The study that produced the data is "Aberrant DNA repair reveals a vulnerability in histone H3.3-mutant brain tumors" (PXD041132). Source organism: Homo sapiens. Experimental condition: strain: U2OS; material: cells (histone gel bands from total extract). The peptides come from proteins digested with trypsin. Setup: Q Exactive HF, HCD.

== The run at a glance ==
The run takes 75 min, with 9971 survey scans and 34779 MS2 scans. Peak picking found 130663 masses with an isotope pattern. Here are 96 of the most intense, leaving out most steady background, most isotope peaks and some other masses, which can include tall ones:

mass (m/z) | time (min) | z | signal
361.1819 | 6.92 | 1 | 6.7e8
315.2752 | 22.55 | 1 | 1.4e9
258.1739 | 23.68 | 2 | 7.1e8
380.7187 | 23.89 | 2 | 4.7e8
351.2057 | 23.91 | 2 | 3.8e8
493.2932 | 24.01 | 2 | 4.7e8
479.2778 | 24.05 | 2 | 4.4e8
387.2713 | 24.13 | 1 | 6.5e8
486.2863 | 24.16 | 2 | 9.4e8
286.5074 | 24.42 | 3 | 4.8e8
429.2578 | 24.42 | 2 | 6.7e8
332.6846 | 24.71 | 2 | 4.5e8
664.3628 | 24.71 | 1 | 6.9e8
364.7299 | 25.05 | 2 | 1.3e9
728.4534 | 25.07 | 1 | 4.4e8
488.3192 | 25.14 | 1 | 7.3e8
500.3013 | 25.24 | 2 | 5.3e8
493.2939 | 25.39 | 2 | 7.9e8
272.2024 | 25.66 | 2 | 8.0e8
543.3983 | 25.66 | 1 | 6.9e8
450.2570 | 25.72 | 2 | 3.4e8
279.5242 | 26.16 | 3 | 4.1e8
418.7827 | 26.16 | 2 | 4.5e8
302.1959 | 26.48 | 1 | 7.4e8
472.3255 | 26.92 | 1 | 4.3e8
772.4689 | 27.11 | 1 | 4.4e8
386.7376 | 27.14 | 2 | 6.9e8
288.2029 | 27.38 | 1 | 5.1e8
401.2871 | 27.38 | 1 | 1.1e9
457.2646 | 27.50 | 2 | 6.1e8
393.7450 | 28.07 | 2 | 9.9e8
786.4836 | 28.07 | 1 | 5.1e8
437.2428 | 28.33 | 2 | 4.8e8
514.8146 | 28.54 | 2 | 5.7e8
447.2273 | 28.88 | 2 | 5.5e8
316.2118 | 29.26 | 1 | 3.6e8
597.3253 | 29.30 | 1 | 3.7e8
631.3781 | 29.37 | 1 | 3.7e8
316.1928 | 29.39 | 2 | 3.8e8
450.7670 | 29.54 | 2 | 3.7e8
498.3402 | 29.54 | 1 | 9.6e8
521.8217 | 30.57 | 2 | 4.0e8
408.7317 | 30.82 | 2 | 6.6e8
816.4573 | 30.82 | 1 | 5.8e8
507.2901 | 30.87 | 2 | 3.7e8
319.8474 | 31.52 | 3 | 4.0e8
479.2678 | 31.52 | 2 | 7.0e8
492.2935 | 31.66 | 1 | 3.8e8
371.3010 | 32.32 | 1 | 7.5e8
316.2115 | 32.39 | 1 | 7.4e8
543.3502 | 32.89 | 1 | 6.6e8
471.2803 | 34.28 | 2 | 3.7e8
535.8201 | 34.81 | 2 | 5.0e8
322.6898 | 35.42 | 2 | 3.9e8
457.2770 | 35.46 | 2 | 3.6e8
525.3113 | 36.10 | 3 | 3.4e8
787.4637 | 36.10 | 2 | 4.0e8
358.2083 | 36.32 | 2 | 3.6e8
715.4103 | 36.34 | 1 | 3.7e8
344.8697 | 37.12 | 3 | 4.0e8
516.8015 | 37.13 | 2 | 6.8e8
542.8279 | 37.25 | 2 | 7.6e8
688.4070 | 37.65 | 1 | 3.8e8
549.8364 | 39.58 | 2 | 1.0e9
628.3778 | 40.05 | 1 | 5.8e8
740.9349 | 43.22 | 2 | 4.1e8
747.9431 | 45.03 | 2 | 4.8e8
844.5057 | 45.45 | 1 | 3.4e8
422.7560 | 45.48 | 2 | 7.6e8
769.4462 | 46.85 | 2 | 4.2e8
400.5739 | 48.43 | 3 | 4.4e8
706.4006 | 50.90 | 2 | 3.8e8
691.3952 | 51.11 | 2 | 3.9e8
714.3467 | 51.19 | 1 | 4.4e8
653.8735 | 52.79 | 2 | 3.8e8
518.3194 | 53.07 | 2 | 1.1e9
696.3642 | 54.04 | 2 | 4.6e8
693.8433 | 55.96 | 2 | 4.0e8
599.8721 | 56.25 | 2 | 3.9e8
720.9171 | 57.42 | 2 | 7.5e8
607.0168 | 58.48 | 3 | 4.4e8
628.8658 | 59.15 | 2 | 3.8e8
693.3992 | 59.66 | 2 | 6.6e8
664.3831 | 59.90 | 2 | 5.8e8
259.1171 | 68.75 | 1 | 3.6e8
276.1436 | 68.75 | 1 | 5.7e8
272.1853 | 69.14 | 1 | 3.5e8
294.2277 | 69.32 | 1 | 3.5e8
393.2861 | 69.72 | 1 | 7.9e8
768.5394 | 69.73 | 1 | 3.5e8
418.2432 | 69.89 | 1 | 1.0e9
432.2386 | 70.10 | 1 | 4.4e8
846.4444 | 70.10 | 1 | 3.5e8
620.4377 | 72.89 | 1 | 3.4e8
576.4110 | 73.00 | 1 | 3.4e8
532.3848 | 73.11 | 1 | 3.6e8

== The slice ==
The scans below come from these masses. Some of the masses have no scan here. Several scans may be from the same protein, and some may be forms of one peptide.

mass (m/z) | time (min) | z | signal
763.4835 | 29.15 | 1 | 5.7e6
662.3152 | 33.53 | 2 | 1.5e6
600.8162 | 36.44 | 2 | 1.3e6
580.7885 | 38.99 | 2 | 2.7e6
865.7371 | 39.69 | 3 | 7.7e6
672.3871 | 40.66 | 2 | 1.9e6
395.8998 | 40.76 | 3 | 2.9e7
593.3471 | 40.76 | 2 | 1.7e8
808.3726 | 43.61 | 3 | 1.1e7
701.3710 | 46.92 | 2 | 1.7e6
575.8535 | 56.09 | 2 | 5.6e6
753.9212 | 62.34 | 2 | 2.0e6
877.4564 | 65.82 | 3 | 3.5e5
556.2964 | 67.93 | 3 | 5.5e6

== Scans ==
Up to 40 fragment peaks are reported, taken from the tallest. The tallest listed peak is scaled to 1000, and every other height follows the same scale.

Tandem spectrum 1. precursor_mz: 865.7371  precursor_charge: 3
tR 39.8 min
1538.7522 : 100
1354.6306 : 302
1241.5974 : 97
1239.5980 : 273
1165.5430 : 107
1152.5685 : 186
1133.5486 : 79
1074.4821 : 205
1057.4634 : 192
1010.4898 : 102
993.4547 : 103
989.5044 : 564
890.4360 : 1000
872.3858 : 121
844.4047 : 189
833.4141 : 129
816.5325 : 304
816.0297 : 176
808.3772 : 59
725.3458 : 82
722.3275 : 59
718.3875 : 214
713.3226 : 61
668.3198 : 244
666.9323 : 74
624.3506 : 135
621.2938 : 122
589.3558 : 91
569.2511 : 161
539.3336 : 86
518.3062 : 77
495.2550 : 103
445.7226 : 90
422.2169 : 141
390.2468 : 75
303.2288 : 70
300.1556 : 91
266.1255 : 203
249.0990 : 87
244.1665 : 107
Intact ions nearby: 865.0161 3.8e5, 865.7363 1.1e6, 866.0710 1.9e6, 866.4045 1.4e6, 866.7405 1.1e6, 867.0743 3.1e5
Peptide matches:
1. HQGVM[+15.9949]VGMGQK[+72.0211]DSYVGDEAQSKR (0.75)
Protein: Actin, cytoplasmic 2 (ACTG1, P63261) (or a close relative), if the peptide is right
Assignments:
1538.7522 : 100 (none)
1354.6306 : 302 (y(12))
1241.5974 : 97 (none)
1239.5980 : 273 (y(11))
1165.5430 : 107 (y(21) 2+)
1152.5685 : 186 (y(10))
1133.5486 : 79 (y(21)-CH4SO 2+)
1074.4821 : 205 (none)
1057.4634 : 192 (none)
1010.4898 : 102 (none)
993.4547 : 103 (none)
989.5044 : 564 (y(9))
890.4360 : 1000 (y(8))
872.3858 : 121 (none)
844.4047 : 189 (p-CH4SO 3+)
833.4141 : 129 (y(7))
816.5325 : 304 (none)
816.0297 : 176 (none)
808.3772 : 59 (none)
725.3458 : 82 (b(7))
722.3275 : 59 (b(13) 2+)
718.3875 : 214 (y(6))
713.3226 : 61 (b(13)-H2O 2+)
668.3198 : 244 (b(6))
666.9323 : 74 (none)
624.3506 : 135 (none)
621.2938 : 122 (b(11) 2+)
589.3558 : 91 (none)
569.2511 : 161 (b(5))
539.3336 : 86 (none)
518.3062 : 77 (y(4))
495.2550 : 103 (y(9) 2+)
445.7226 : 90 (y(8) 2+)
422.2169 : 141 (b(4))
390.2468 : 75 (y(3))
303.2288 : 70 (none)
300.1556 : 91 (none)
266.1255 : 203 (b(2))
249.0990 : 87 (b(2)-NH3)
244.1665 : 107 (none)

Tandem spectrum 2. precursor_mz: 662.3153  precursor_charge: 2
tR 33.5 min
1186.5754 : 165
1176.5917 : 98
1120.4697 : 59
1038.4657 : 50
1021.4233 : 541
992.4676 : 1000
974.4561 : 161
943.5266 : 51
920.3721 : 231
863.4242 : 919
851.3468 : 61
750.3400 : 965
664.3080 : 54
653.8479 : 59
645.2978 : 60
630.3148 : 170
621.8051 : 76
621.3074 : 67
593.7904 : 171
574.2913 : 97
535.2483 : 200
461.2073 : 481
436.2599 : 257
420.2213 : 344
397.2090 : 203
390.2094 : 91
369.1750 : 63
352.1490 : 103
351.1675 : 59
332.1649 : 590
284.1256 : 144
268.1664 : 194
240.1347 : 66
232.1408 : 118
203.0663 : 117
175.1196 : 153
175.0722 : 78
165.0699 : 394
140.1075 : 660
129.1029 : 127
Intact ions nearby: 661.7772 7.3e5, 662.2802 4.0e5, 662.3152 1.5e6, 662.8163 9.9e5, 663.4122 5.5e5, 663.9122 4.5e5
Peptide matches:
1. M[+15.9949]K[+56.0262]ELSQDSTGR (0.90)
Protein: Spermine synthase (SMS, P52788)
Assignments:
1186.5754 : 165 (none)
1176.5917 : 98 (y(10))
1120.4697 : 59 (none)
1038.4657 : 50 (none)
1021.4233 : 541 (none)
992.4676 : 1000 (y(9))
974.4561 : 161 (y(9)-H2O)
943.5266 : 51 (none)
920.3721 : 231 (none)
863.4242 : 919 (y(8))
851.3468 : 61 (none)
750.3400 : 965 (y(7))
664.3080 : 54 (none)
653.8479 : 59 (none)
645.2978 : 60 (y(6)-H2O)
630.3148 : 170 (p-CH4SO 2+)
621.8051 : 76 (none)
621.3074 : 67 (none)
593.7904 : 171 (none)
574.2913 : 97 (b(4))
535.2483 : 200 (y(5))
461.2073 : 481 (b(3))
436.2599 : 257 (none)
420.2213 : 344 (y(4))
397.2090 : 203 (b(3)-CH4SO)
390.2094 : 91 (none)
369.1750 : 63 (none)
352.1490 : 103 (none)
351.1675 : 59 (none)
332.1649 : 590 (b(2))
284.1256 : 144 (none)
268.1664 : 194 (b(2)-CH4SO)
240.1347 : 66 (none)
232.1408 : 118 (y(2))
203.0663 : 117 (internal-DS)
175.1196 : 153 (y(1))
175.0722 : 78 (internal-DS-CO)
165.0699 : 394 (none)
140.1075 : 660 (none)
129.1029 : 127 (none)

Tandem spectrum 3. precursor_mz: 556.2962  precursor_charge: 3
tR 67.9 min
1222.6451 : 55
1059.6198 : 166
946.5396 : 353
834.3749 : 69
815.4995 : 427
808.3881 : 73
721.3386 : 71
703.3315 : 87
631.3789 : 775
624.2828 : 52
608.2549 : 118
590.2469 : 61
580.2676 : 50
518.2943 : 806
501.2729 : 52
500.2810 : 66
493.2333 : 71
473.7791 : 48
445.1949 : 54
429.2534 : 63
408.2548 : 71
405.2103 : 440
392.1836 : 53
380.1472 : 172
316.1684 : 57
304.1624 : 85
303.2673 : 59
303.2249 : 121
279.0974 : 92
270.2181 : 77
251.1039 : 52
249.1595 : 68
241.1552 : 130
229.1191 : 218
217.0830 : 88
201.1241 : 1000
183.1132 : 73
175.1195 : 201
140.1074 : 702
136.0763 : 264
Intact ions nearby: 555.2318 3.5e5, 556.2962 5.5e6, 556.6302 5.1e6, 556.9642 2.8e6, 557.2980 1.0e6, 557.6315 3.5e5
Peptide matches:
1. DLTDYLMK[+56.0262]ILTER (0.90)
Protein: Actin, cytoplasmic 2 (ACTG1, P63261) (or a close relative)
Assignments:
1222.6451 : 55 (none)
1059.6198 : 166 (y(8))
946.5396 : 353 (y(7))
834.3749 : 69 (b(7)-H2O)
815.4995 : 427 (y(6))
808.3881 : 73 (none)
721.3386 : 71 (b(6))
703.3315 : 87 (b(6)-H2O)
631.3789 : 775 (y(5))
624.2828 : 52 (none)
608.2549 : 118 (b(5))
590.2469 : 61 (b(5)-H2O)
580.2676 : 50 (none)
518.2943 : 806 (y(4))
501.2729 : 52 (y(4)-NH3)
500.2810 : 66 (y(4)-H2O)
493.2333 : 71 (internal-LTDY)
473.7791 : 48 (y(7) 2+)
445.1949 : 54 (b(4))
429.2534 : 63 (internal-LMK[+56.0262])
408.2548 : 71 (y(6) 2+)
405.2103 : 440 (y(3))
392.1836 : 53 (internal-DYL)
380.1472 : 172 (internal-TDY)
316.1684 : 57 (internal-MK[+56.0262])
304.1624 : 85 (y(2))
303.2673 : 59 (none)
303.2249 : 121 (none)
279.0974 : 92 (internal-DY)
270.2181 : 77 (none)
251.1039 : 52 (internal-DY-CO)
249.1595 : 68 (none)
241.1552 : 130 (none)
229.1191 : 218 (b(2))
217.0830 : 88 (internal-TD)
201.1241 : 1000 (a(2))
183.1132 : 73 (none)
175.1195 : 201 (y(1))
140.1074 : 702 (none)
136.0763 : 264 (immonium Y)

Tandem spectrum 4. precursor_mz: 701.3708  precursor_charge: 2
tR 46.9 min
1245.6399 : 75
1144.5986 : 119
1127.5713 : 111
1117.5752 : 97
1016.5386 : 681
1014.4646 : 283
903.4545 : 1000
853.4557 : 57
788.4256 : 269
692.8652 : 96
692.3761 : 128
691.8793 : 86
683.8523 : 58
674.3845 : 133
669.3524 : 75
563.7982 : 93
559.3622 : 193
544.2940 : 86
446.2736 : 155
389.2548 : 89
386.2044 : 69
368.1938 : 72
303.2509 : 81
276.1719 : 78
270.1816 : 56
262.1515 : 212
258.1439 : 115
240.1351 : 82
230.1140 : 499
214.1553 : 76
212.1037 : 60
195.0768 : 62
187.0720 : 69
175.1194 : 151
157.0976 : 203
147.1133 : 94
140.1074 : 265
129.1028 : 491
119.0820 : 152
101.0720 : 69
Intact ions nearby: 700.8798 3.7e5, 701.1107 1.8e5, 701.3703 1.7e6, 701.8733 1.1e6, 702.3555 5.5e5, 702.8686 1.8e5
Peptide matches:
1. GVTQIDNDLK[+56.0262]SR (0.90)
Protein: V-type proton ATPase subunit C 1 (ATP6V1C1, P21283)
Assignments:
1245.6399 : 75 (y(10))
1144.5986 : 119 (y(9))
1127.5713 : 111 (y(9)-NH3)
1117.5752 : 97 (none)
1016.5386 : 681 (y(8))
1014.4646 : 283 (none)
903.4545 : 1000 (y(7))
853.4557 : 57 (none)
788.4256 : 269 (y(6))
692.8652 : 96 (p-NH3 2+)
692.3761 : 128 (none)
691.8793 : 86 (none)
683.8523 : 58 (none)
674.3845 : 133 (y(5))
669.3524 : 75 (none)
563.7982 : 93 (y(9)-H2O 2+)
559.3622 : 193 (y(4))
544.2940 : 86 (none)
446.2736 : 155 (y(3))
389.2548 : 89 (none)
386.2044 : 69 (b(4))
368.1938 : 72 (b(4)-H2O)
303.2509 : 81 (none)
276.1719 : 78 (none)
270.1816 : 56 (none)
262.1515 : 212 (y(2))
258.1439 : 115 (b(3))
240.1351 : 82 (b(3)-H2O)
230.1140 : 499 (internal-TQ)
214.1553 : 76 (none)
212.1037 : 60 (internal-TQ-H2O)
195.0768 : 62 (none)
187.0720 : 69 (none)
175.1194 : 151 (y(1))
157.0976 : 203 (b(2))
147.1133 : 94 (none)
140.1074 : 265 (none)
129.1028 : 491 (a(2))
119.0820 : 152 (none)
101.0720 : 69 (immonium Q)

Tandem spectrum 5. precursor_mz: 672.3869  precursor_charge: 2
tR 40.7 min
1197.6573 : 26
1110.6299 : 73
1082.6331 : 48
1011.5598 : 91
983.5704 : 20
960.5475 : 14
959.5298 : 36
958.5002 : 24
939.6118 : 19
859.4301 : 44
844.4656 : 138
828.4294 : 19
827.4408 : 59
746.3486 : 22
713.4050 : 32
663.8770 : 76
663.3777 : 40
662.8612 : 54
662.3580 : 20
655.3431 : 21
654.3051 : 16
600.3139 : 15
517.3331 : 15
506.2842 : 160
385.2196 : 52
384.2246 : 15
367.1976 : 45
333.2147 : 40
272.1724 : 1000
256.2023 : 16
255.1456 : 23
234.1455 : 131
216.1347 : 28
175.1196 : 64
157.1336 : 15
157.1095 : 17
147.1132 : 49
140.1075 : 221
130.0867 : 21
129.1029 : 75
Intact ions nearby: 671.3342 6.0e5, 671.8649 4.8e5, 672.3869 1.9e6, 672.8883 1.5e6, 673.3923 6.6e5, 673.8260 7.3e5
Peptide matches:
1. RIDTNLNK[+56.0262]VSK (0.90)
Protein: Succinate dehydrogenase [ubiquinone] iron-sulfur subunit, mitochondrial (SDHB, P21912)
Assignments:
1197.6573 : 26 (b(10))
1110.6299 : 73 (b(9))
1082.6331 : 48 (a(9))
1011.5598 : 91 (b(8))
983.5704 : 20 (a(8))
960.5475 : 14 (none)
959.5298 : 36 (none)
958.5002 : 24 (none)
939.6118 : 19 (none)
859.4301 : 44 (none)
844.4656 : 138 (none)
828.4294 : 19 (none)
827.4408 : 59 (b(7))
746.3486 : 22 (none)
713.4050 : 32 (none)
663.8770 : 76 (p-NH3 2+)
663.3777 : 40 (p-H2O 2+)
662.8612 : 54 (none)
662.3580 : 20 (none)
655.3431 : 21 (none)
654.3051 : 16 (none)
600.3139 : 15 (b(5))
517.3331 : 15 (y(4))
506.2842 : 160 (b(8) 2+)
385.2196 : 52 (b(3))
384.2246 : 15 (none)
367.1976 : 45 (none)
333.2147 : 40 (y(3))
272.1724 : 1000 (none)
256.2023 : 16 (none)
255.1456 : 23 (none)
234.1455 : 131 (y(2))
216.1347 : 28 (y(2)-H2O)
175.1196 : 64 (none)
157.1336 : 15 (none)
157.1095 : 17 (none)
147.1132 : 49 (y(1))
140.1075 : 221 (none)
130.0867 : 21 (y(1)-NH3)
129.1029 : 75 (y(1)-H2O)

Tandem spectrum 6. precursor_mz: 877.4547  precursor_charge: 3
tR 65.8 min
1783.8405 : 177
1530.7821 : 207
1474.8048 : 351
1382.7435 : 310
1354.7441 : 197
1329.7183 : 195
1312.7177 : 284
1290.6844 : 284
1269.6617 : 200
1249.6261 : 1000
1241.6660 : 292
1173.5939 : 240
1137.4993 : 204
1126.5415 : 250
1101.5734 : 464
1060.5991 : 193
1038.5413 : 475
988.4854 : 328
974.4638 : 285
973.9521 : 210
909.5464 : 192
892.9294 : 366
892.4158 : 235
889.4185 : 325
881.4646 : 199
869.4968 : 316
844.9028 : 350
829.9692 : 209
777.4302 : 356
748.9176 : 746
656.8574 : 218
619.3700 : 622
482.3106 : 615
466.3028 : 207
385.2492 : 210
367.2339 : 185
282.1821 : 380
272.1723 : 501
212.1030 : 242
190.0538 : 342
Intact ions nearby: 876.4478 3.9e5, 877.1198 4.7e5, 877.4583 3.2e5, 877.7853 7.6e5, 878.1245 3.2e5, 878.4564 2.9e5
Peptide matches:
1. GILTLK[+56.0262]YPIEHGIVTNWDDMEK picked at isotope +2 (0.40)
Protein: Actin, cytoplasmic 2 (ACTG1, P63261) (or a close relative), if the peptide is right
Assignments:
1783.8405 : 177 (y(15))
1530.7821 : 207 (none)
1474.8048 : 351 (b(13)-NH3)
1382.7435 : 310 (none)
1354.7441 : 197 (none)
1329.7183 : 195 (none)
1312.7177 : 284 (none)
1290.6844 : 284 (none)
1269.6617 : 200 (none)
1249.6261 : 1000 (none)
1241.6660 : 292 (none)
1173.5939 : 240 (none)
1137.4993 : 204 (y(9))
1126.5415 : 250 (none)
1101.5734 : 464 (none)
1060.5991 : 193 (none)
1038.5413 : 475 (none)
988.4854 : 328 (none)
974.4638 : 285 (none)
973.9521 : 210 (y(16) 2+)
909.5464 : 192 (none)
892.9294 : 366 (none)
892.4158 : 235 (y(15) 2+)
889.4185 : 325 (none)
881.4646 : 199 (none)
869.4968 : 316 (none)
844.9028 : 350 (none)
829.9692 : 209 (none)
777.4302 : 356 (none)
748.9176 : 746 (none)
656.8574 : 218 (none)
619.3700 : 622 (none)
482.3106 : 615 (none)
466.3028 : 207 (none)
385.2492 : 210 (b(4))
367.2339 : 185 (b(4)-H2O)
282.1821 : 380 (none)
272.1723 : 501 (none)
212.1030 : 242 (none)
190.0538 : 342 (none)

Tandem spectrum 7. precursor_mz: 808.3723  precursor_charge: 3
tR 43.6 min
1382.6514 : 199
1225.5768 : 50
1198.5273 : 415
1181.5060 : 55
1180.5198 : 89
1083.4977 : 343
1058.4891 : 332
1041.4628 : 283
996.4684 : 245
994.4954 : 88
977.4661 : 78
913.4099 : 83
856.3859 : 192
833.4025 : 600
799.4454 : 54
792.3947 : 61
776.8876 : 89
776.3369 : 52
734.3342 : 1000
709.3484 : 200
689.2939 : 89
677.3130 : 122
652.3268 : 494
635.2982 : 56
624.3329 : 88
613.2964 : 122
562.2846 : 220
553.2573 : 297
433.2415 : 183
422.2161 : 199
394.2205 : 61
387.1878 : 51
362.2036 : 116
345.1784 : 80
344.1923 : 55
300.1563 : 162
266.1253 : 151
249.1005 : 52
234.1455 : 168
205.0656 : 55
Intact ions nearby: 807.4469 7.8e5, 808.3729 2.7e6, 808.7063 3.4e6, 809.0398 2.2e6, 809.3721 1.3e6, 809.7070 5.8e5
Peptide matches:
1. HQGVMVGM[+15.9949]GQK[+56.0262]DSYVGDEAQSK (0.90)
Protein: Actin, cytoplasmic 2 (ACTG1, P63261) (or a close relative)
Assignments:
1382.6514 : 199 (y(12))
1225.5768 : 50 (b(11))
1198.5273 : 415 (y(11))
1181.5060 : 55 (y(11)-NH3)
1180.5198 : 89 (y(11)-H2O)
1083.4977 : 343 (y(10))
1058.4891 : 332 (none)
1041.4628 : 283 (b(10))
996.4684 : 245 (y(9))
994.4954 : 88 (none)
977.4661 : 78 (b(10)-CH4SO)
913.4099 : 83 (b(9))
856.3859 : 192 (b(8))
833.4025 : 600 (y(8))
799.4454 : 54 (none)
792.3947 : 61 (none)
776.8876 : 89 (none)
776.3369 : 52 (none)
734.3342 : 1000 (y(7))
709.3484 : 200 (b(7))
689.2939 : 89 (none)
677.3130 : 122 (y(6))
652.3268 : 494 (b(6))
635.2982 : 56 (b(6)-NH3)
624.3329 : 88 (a(6))
613.2964 : 122 (b(11) 2+)
562.2846 : 220 (y(5))
553.2573 : 297 (b(5))
433.2415 : 183 (y(4))
422.2161 : 199 (b(4))
394.2205 : 61 (a(4))
387.1878 : 51 (internal-K[+56.0262]DS)
362.2036 : 116 (y(3))
345.1784 : 80 (y(3)-NH3)
344.1923 : 55 (y(3)-H2O)
300.1563 : 162 (internal-K[+56.0262]D)
266.1253 : 151 (b(2))
249.1005 : 52 (b(2)-NH3)
234.1455 : 168 (y(2))
205.0656 : 55 (internal-GM[+15.9949])

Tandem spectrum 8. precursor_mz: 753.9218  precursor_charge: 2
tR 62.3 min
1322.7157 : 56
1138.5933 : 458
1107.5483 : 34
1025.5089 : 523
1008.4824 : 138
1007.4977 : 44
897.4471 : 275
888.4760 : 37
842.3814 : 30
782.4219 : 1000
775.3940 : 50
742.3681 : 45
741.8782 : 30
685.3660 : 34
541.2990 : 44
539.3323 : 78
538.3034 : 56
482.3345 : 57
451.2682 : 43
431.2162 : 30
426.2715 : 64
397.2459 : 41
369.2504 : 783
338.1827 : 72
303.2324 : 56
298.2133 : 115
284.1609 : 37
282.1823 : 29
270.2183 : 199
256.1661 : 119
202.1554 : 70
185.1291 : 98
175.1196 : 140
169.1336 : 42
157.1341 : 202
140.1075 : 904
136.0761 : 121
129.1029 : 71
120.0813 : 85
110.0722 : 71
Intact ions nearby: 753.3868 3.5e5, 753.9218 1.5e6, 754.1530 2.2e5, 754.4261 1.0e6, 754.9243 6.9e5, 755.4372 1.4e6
Peptide matches:
1. LAK[+56.0262]LQDPFSLYR (0.90)
Protein: Succinate dehydrogenase [ubiquinone] iron-sulfur subunit, mitochondrial (SDHB, P21912)
Assignments:
1322.7157 : 56 (y(10))
1138.5933 : 458 (y(9))
1107.5483 : 34 (none)
1025.5089 : 523 (y(8))
1008.4824 : 138 (y(8)-NH3)
1007.4977 : 44 (y(8)-H2O)
897.4471 : 275 (y(7))
888.4760 : 37 (none)
842.3814 : 30 (none)
782.4219 : 1000 (y(6))
775.3940 : 50 (none)
742.3681 : 45 (none)
741.8782 : 30 (none)
685.3660 : 34 (y(5))
541.2990 : 44 (internal-K[+56.0262]LQD)
539.3323 : 78 (none)
538.3034 : 56 (y(4))
482.3345 : 57 (b(4))
451.2682 : 43 (y(3))
431.2162 : 30 (none)
426.2715 : 64 (internal-K[+56.0262]LQ)
397.2459 : 41 (none)
369.2504 : 783 (b(3))
338.1827 : 72 (y(2))
303.2324 : 56 (none)
298.2133 : 115 (internal-K[+56.0262]L)
284.1609 : 37 (none)
282.1823 : 29 (none)
270.2183 : 199 (internal-K[+56.0262]L-CO)
256.1661 : 119 (internal-AK[+56.0262])
202.1554 : 70 (none)
185.1291 : 98 (b(2))
175.1196 : 140 (y(1))
169.1336 : 42 (none)
157.1341 : 202 (a(2))
140.1075 : 904 (none)
136.0761 : 121 (immonium Y)
129.1029 : 71 (none)
120.0813 : 85 (immonium F)
110.0722 : 71 (none)

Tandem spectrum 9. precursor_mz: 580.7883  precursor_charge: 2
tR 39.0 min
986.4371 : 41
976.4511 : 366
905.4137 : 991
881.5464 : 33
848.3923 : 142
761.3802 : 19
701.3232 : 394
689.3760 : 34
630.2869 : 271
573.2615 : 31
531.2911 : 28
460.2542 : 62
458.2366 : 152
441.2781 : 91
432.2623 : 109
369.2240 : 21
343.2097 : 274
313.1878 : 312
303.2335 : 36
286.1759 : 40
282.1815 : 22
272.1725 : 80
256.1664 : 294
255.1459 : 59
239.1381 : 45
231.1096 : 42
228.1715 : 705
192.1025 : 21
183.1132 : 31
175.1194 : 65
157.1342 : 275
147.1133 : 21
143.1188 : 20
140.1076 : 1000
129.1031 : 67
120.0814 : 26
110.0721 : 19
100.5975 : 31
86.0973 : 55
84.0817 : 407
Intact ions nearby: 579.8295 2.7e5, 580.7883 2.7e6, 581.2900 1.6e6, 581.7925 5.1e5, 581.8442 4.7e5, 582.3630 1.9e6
Peptide matches:
1. K[+56.0262]AGFAGDDAPR (0.85)
2. [+56.0262]-KAGFAGDDAPR (0.05)
The doubt is over which residue is modified.
Protein: Actin, cytoplasmic 2 (ACTG1, P63261) (or a close relative)
Assignments, taking the likeliest candidate:
986.4371 : 41 (none)
976.4511 : 366 (y(10))
905.4137 : 991 (y(9))
881.5464 : 33 (none)
848.3923 : 142 (y(8))
761.3802 : 19 (none)
701.3232 : 394 (y(7))
689.3760 : 34 (none)
630.2869 : 271 (y(6))
573.2615 : 31 (y(5))
531.2911 : 28 (b(5))
460.2542 : 62 (b(4))
458.2366 : 152 (y(4))
441.2781 : 91 (none)
432.2623 : 109 (a(4))
369.2240 : 21 (none)
343.2097 : 274 (y(3))
313.1878 : 312 (b(3))
303.2335 : 36 (none)
286.1759 : 40 (none)
282.1815 : 22 (none)
272.1725 : 80 (y(2))
256.1664 : 294 (b(2))
255.1459 : 59 (y(2)-NH3)
239.1381 : 45 (b(2)-NH3)
231.1096 : 42 (none)
228.1715 : 705 (a(2))
192.1025 : 21 (none)
183.1132 : 31 (none)
175.1194 : 65 (y(1))
157.1342 : 275 (a(1))
147.1133 : 21 (none)
143.1188 : 20 (none)
140.1076 : 1000 (none)
129.1031 : 67 (none)
120.0814 : 26 (immonium F)
110.0721 : 19 (none)
100.5975 : 31 (none)
86.0973 : 55 (none)
84.0817 : 407 (none)

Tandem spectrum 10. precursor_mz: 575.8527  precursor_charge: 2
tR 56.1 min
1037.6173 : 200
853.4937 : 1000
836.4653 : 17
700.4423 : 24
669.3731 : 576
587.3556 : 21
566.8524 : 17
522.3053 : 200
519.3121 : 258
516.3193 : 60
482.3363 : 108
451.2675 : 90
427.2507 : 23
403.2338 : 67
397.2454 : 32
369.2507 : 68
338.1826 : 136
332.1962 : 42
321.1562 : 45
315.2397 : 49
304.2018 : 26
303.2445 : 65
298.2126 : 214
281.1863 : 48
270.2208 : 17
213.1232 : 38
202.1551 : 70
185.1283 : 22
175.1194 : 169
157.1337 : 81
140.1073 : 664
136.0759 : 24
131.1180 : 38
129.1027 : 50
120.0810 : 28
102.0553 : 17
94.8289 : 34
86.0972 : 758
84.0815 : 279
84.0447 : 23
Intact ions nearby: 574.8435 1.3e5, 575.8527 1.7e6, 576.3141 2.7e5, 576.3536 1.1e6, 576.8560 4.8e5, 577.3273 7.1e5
Peptide matches:
1. IK[+56.0262]K[+56.0262]FAIYR (0.90)
Protein: Succinate dehydrogenase [ubiquinone] iron-sulfur subunit, mitochondrial (SDHB, P21912)
Assignments:
1037.6173 : 200 (y(7))
853.4937 : 1000 (y(6))
836.4653 : 17 (y(6)-NH3)
700.4423 : 24 (b(5))
669.3731 : 576 (y(5))
587.3556 : 21 (internal-K[+56.0262]K[+56.0262]FA)
566.8524 : 17 (p-H2O 2+)
522.3053 : 200 (y(4))
519.3121 : 258 (y(7) 2+)
516.3193 : 60 (internal-K[+56.0262]K[+56.0262]F)
482.3363 : 108 (b(3))
451.2675 : 90 (y(3))
427.2507 : 23 (y(6) 2+)
403.2338 : 67 (internal-K[+56.0262]FA)
397.2454 : 32 (none)
369.2507 : 68 (internal-K[+56.0262]K[+56.0262])
338.1826 : 136 (y(2))
332.1962 : 42 (internal-K[+56.0262]F)
321.1562 : 45 (y(2)-NH3)
315.2397 : 49 (none)
304.2018 : 26 (internal-K[+56.0262]F-CO)
303.2445 : 65 (none)
298.2126 : 214 (b(2))
281.1863 : 48 (b(2)-NH3)
270.2208 : 17 (a(2))
213.1232 : 38 (none)
202.1551 : 70 (none)
185.1283 : 22 (internal-AI)
175.1194 : 169 (y(1))
157.1337 : 81 (internal-AI-CO)
140.1073 : 664 (none)
136.0759 : 24 (immonium Y)
131.1180 : 38 (none)
129.1027 : 50 (none)
120.0810 : 28 (immonium F)
102.0553 : 17 (none)
94.8289 : 34 (none)
86.0972 : 758 (immonium L/I)
84.0815 : 279 (none)
84.0447 : 23 (none)

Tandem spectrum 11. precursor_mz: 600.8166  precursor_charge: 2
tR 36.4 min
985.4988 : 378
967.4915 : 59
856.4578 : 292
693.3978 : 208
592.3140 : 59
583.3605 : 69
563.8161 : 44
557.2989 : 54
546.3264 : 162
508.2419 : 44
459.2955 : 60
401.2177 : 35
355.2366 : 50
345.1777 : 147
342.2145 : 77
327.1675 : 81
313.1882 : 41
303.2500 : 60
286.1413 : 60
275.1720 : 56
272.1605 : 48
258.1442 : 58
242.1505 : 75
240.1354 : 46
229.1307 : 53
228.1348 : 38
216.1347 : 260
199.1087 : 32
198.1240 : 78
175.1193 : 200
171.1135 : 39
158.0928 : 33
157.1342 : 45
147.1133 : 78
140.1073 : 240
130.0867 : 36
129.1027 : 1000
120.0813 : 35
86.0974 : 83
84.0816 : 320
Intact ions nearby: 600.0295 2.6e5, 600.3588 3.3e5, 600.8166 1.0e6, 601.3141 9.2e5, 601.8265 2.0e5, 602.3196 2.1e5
Peptide matches:
1. SKEYFSK[+56.0262]QK (0.90)
Protein: Peroxiredoxin-1 (PRDX1, Q06830)
Assignments:
985.4988 : 378 (y(7))
967.4915 : 59 (y(7)-H2O)
856.4578 : 292 (y(6))
693.3978 : 208 (y(5))
592.3140 : 59 (none)
583.3605 : 69 (none)
563.8161 : 44 (none)
557.2989 : 54 (y(8) 2+)
546.3264 : 162 (y(4))
508.2419 : 44 (b(4))
459.2955 : 60 (y(3))
401.2177 : 35 (none)
355.2366 : 50 (none)
345.1777 : 147 (b(3))
342.2145 : 77 (none)
327.1675 : 81 (b(3)-H2O)
313.1882 : 41 (internal-K[+56.0262]Q)
303.2500 : 60 (none)
286.1413 : 60 (none)
275.1720 : 56 (y(2))
272.1605 : 48 (internal-SK[+56.0262])
258.1442 : 58 (y(2)-NH3)
242.1505 : 75 (none)
240.1354 : 46 (none)
229.1307 : 53 (none)
228.1348 : 38 (none)
216.1347 : 260 (b(2))
199.1087 : 32 (b(2)-NH3)
198.1240 : 78 (b(2)-H2O)
175.1193 : 200 (none)
171.1135 : 39 (none)
158.0928 : 33 (none)
157.1342 : 45 (none)
147.1133 : 78 (y(1))
140.1073 : 240 (none)
130.0867 : 36 (y(1)-NH3)
129.1027 : 1000 (y(1)-H2O)
120.0813 : 35 (immonium F)
86.0974 : 83 (none)
84.0816 : 320 (immonium K-NH3)

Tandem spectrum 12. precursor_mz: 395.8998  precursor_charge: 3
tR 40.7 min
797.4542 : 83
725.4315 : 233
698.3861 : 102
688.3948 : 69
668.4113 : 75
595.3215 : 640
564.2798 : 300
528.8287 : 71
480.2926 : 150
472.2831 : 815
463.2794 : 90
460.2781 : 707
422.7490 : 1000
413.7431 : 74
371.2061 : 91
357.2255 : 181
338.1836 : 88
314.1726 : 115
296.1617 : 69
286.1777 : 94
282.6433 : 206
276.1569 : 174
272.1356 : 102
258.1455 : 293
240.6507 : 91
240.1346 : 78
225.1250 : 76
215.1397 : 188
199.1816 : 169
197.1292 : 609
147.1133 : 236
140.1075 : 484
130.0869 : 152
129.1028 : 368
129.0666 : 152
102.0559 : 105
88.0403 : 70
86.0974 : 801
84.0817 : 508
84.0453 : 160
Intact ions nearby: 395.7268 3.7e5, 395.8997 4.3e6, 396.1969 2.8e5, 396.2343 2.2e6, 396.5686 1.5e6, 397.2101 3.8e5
Peptide matches:
1. EIVRDIK[+56.0262]EK (0.90)
Protein: Actin, cytoplasmic 2 (ACTG1, P63261) (or a close relative)
Assignments:
797.4542 : 83 (none)
725.4315 : 233 (none)
698.3861 : 102 (none)
688.3948 : 69 (y(5))
668.4113 : 75 (none)
595.3215 : 640 (b(5)-H2O)
564.2798 : 300 (none)
528.8287 : 71 (y(8) 2+)
480.2926 : 150 (b(4)-H2O)
472.2831 : 815 (y(7) 2+)
463.2794 : 90 (y(7)-H2O 2+)
460.2781 : 707 (y(3))
422.7490 : 1000 (y(6) 2+)
413.7431 : 74 (y(6)-H2O 2+)
371.2061 : 91 (internal-VRD)
357.2255 : 181 (none)
338.1836 : 88 (none)
314.1726 : 115 (internal-K[+56.0262]E)
296.1617 : 69 (internal-K[+56.0262]E-H2O)
286.1777 : 94 (internal-K[+56.0262]E-CO)
282.6433 : 206 (none)
276.1569 : 174 (y(2))
272.1356 : 102 (internal-RD)
258.1455 : 293 (y(2)-H2O)
240.6507 : 91 (b(4)-H2O 2+)
240.1346 : 78 (none)
225.1250 : 76 (b(2)-H2O)
215.1397 : 188 (a(2))
199.1816 : 169 (none)
197.1292 : 609 (none)
147.1133 : 236 (y(1))
140.1075 : 484 (none)
130.0869 : 152 (y(1)-NH3)
129.1028 : 368 (y(1)-H2O)
129.0666 : 152 (none)
102.0559 : 105 (a(1))
88.0403 : 70 (immonium D)
86.0974 : 801 (immonium L/I)
84.0817 : 508 (immonium K-NH3)
84.0453 : 160 (immonium E-H2O)

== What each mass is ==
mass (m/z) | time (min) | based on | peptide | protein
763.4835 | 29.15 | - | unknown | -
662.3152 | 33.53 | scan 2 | M[+15.9949]K[+56.0262]ELSQDSTGR | SMS
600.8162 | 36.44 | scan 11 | SKEYFSK[+56.0262]QK | PRDX1
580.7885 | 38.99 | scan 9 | K[+56.0262]AGFAGDDAPR (site uncertain) | ACTG1 (or a close relative)
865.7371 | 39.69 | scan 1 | HQGVM[+15.9949]VGMGQK[+72.0211]DSYVGDEAQSKR (uncertain) | ACTG1 (or a close relative), if the peptide is right
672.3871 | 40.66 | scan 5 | RIDTNLNK[+56.0262]VSK | SDHB
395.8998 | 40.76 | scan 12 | EIVRDIK[+56.0262]EK | ACTG1 (or a close relative)
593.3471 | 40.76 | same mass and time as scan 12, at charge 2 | EIVRDIK[+56.0262]EK | ACTG1 (or a close relative)
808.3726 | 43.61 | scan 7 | HQGVMVGM[+15.9949]GQK[+56.0262]DSYVGDEAQSK | ACTG1 (or a close relative)
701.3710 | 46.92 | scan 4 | GVTQIDNDLK[+56.0262]SR | ATP6V1C1
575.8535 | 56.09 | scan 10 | IK[+56.0262]K[+56.0262]FAIYR | SDHB
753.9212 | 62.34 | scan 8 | LAK[+56.0262]LQDPFSLYR | SDHB
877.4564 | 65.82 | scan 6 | GILTLK[+56.0262]YPIEHGIVTNWDDMEK picked at isotope +2 (only a guess) | ACTG1 (or a close relative), if the peptide is right
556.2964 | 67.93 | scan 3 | DLTDYLMK[+56.0262]ILTER | ACTG1 (or a close relative)

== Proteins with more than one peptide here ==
- Scans 3, 7, 9 and 12: 4 peptides of Actin, cytoplasmic 2 (ACTG1, P63261). These scans cover residues 18-28, 40-61, 184-196 and 207-215 of its 375 residues. Each could also come from a close relative. Scans 1 and 6 may belong here too.
- Scans 5, 8 and 10: 3 peptides of Succinate dehydrogenase [ubiquinone] iron-sulfur subunit, mitochondrial (SDHB, P21912). These scans cover residues 39-46, 116-126 and 231-242 of its 280 residues.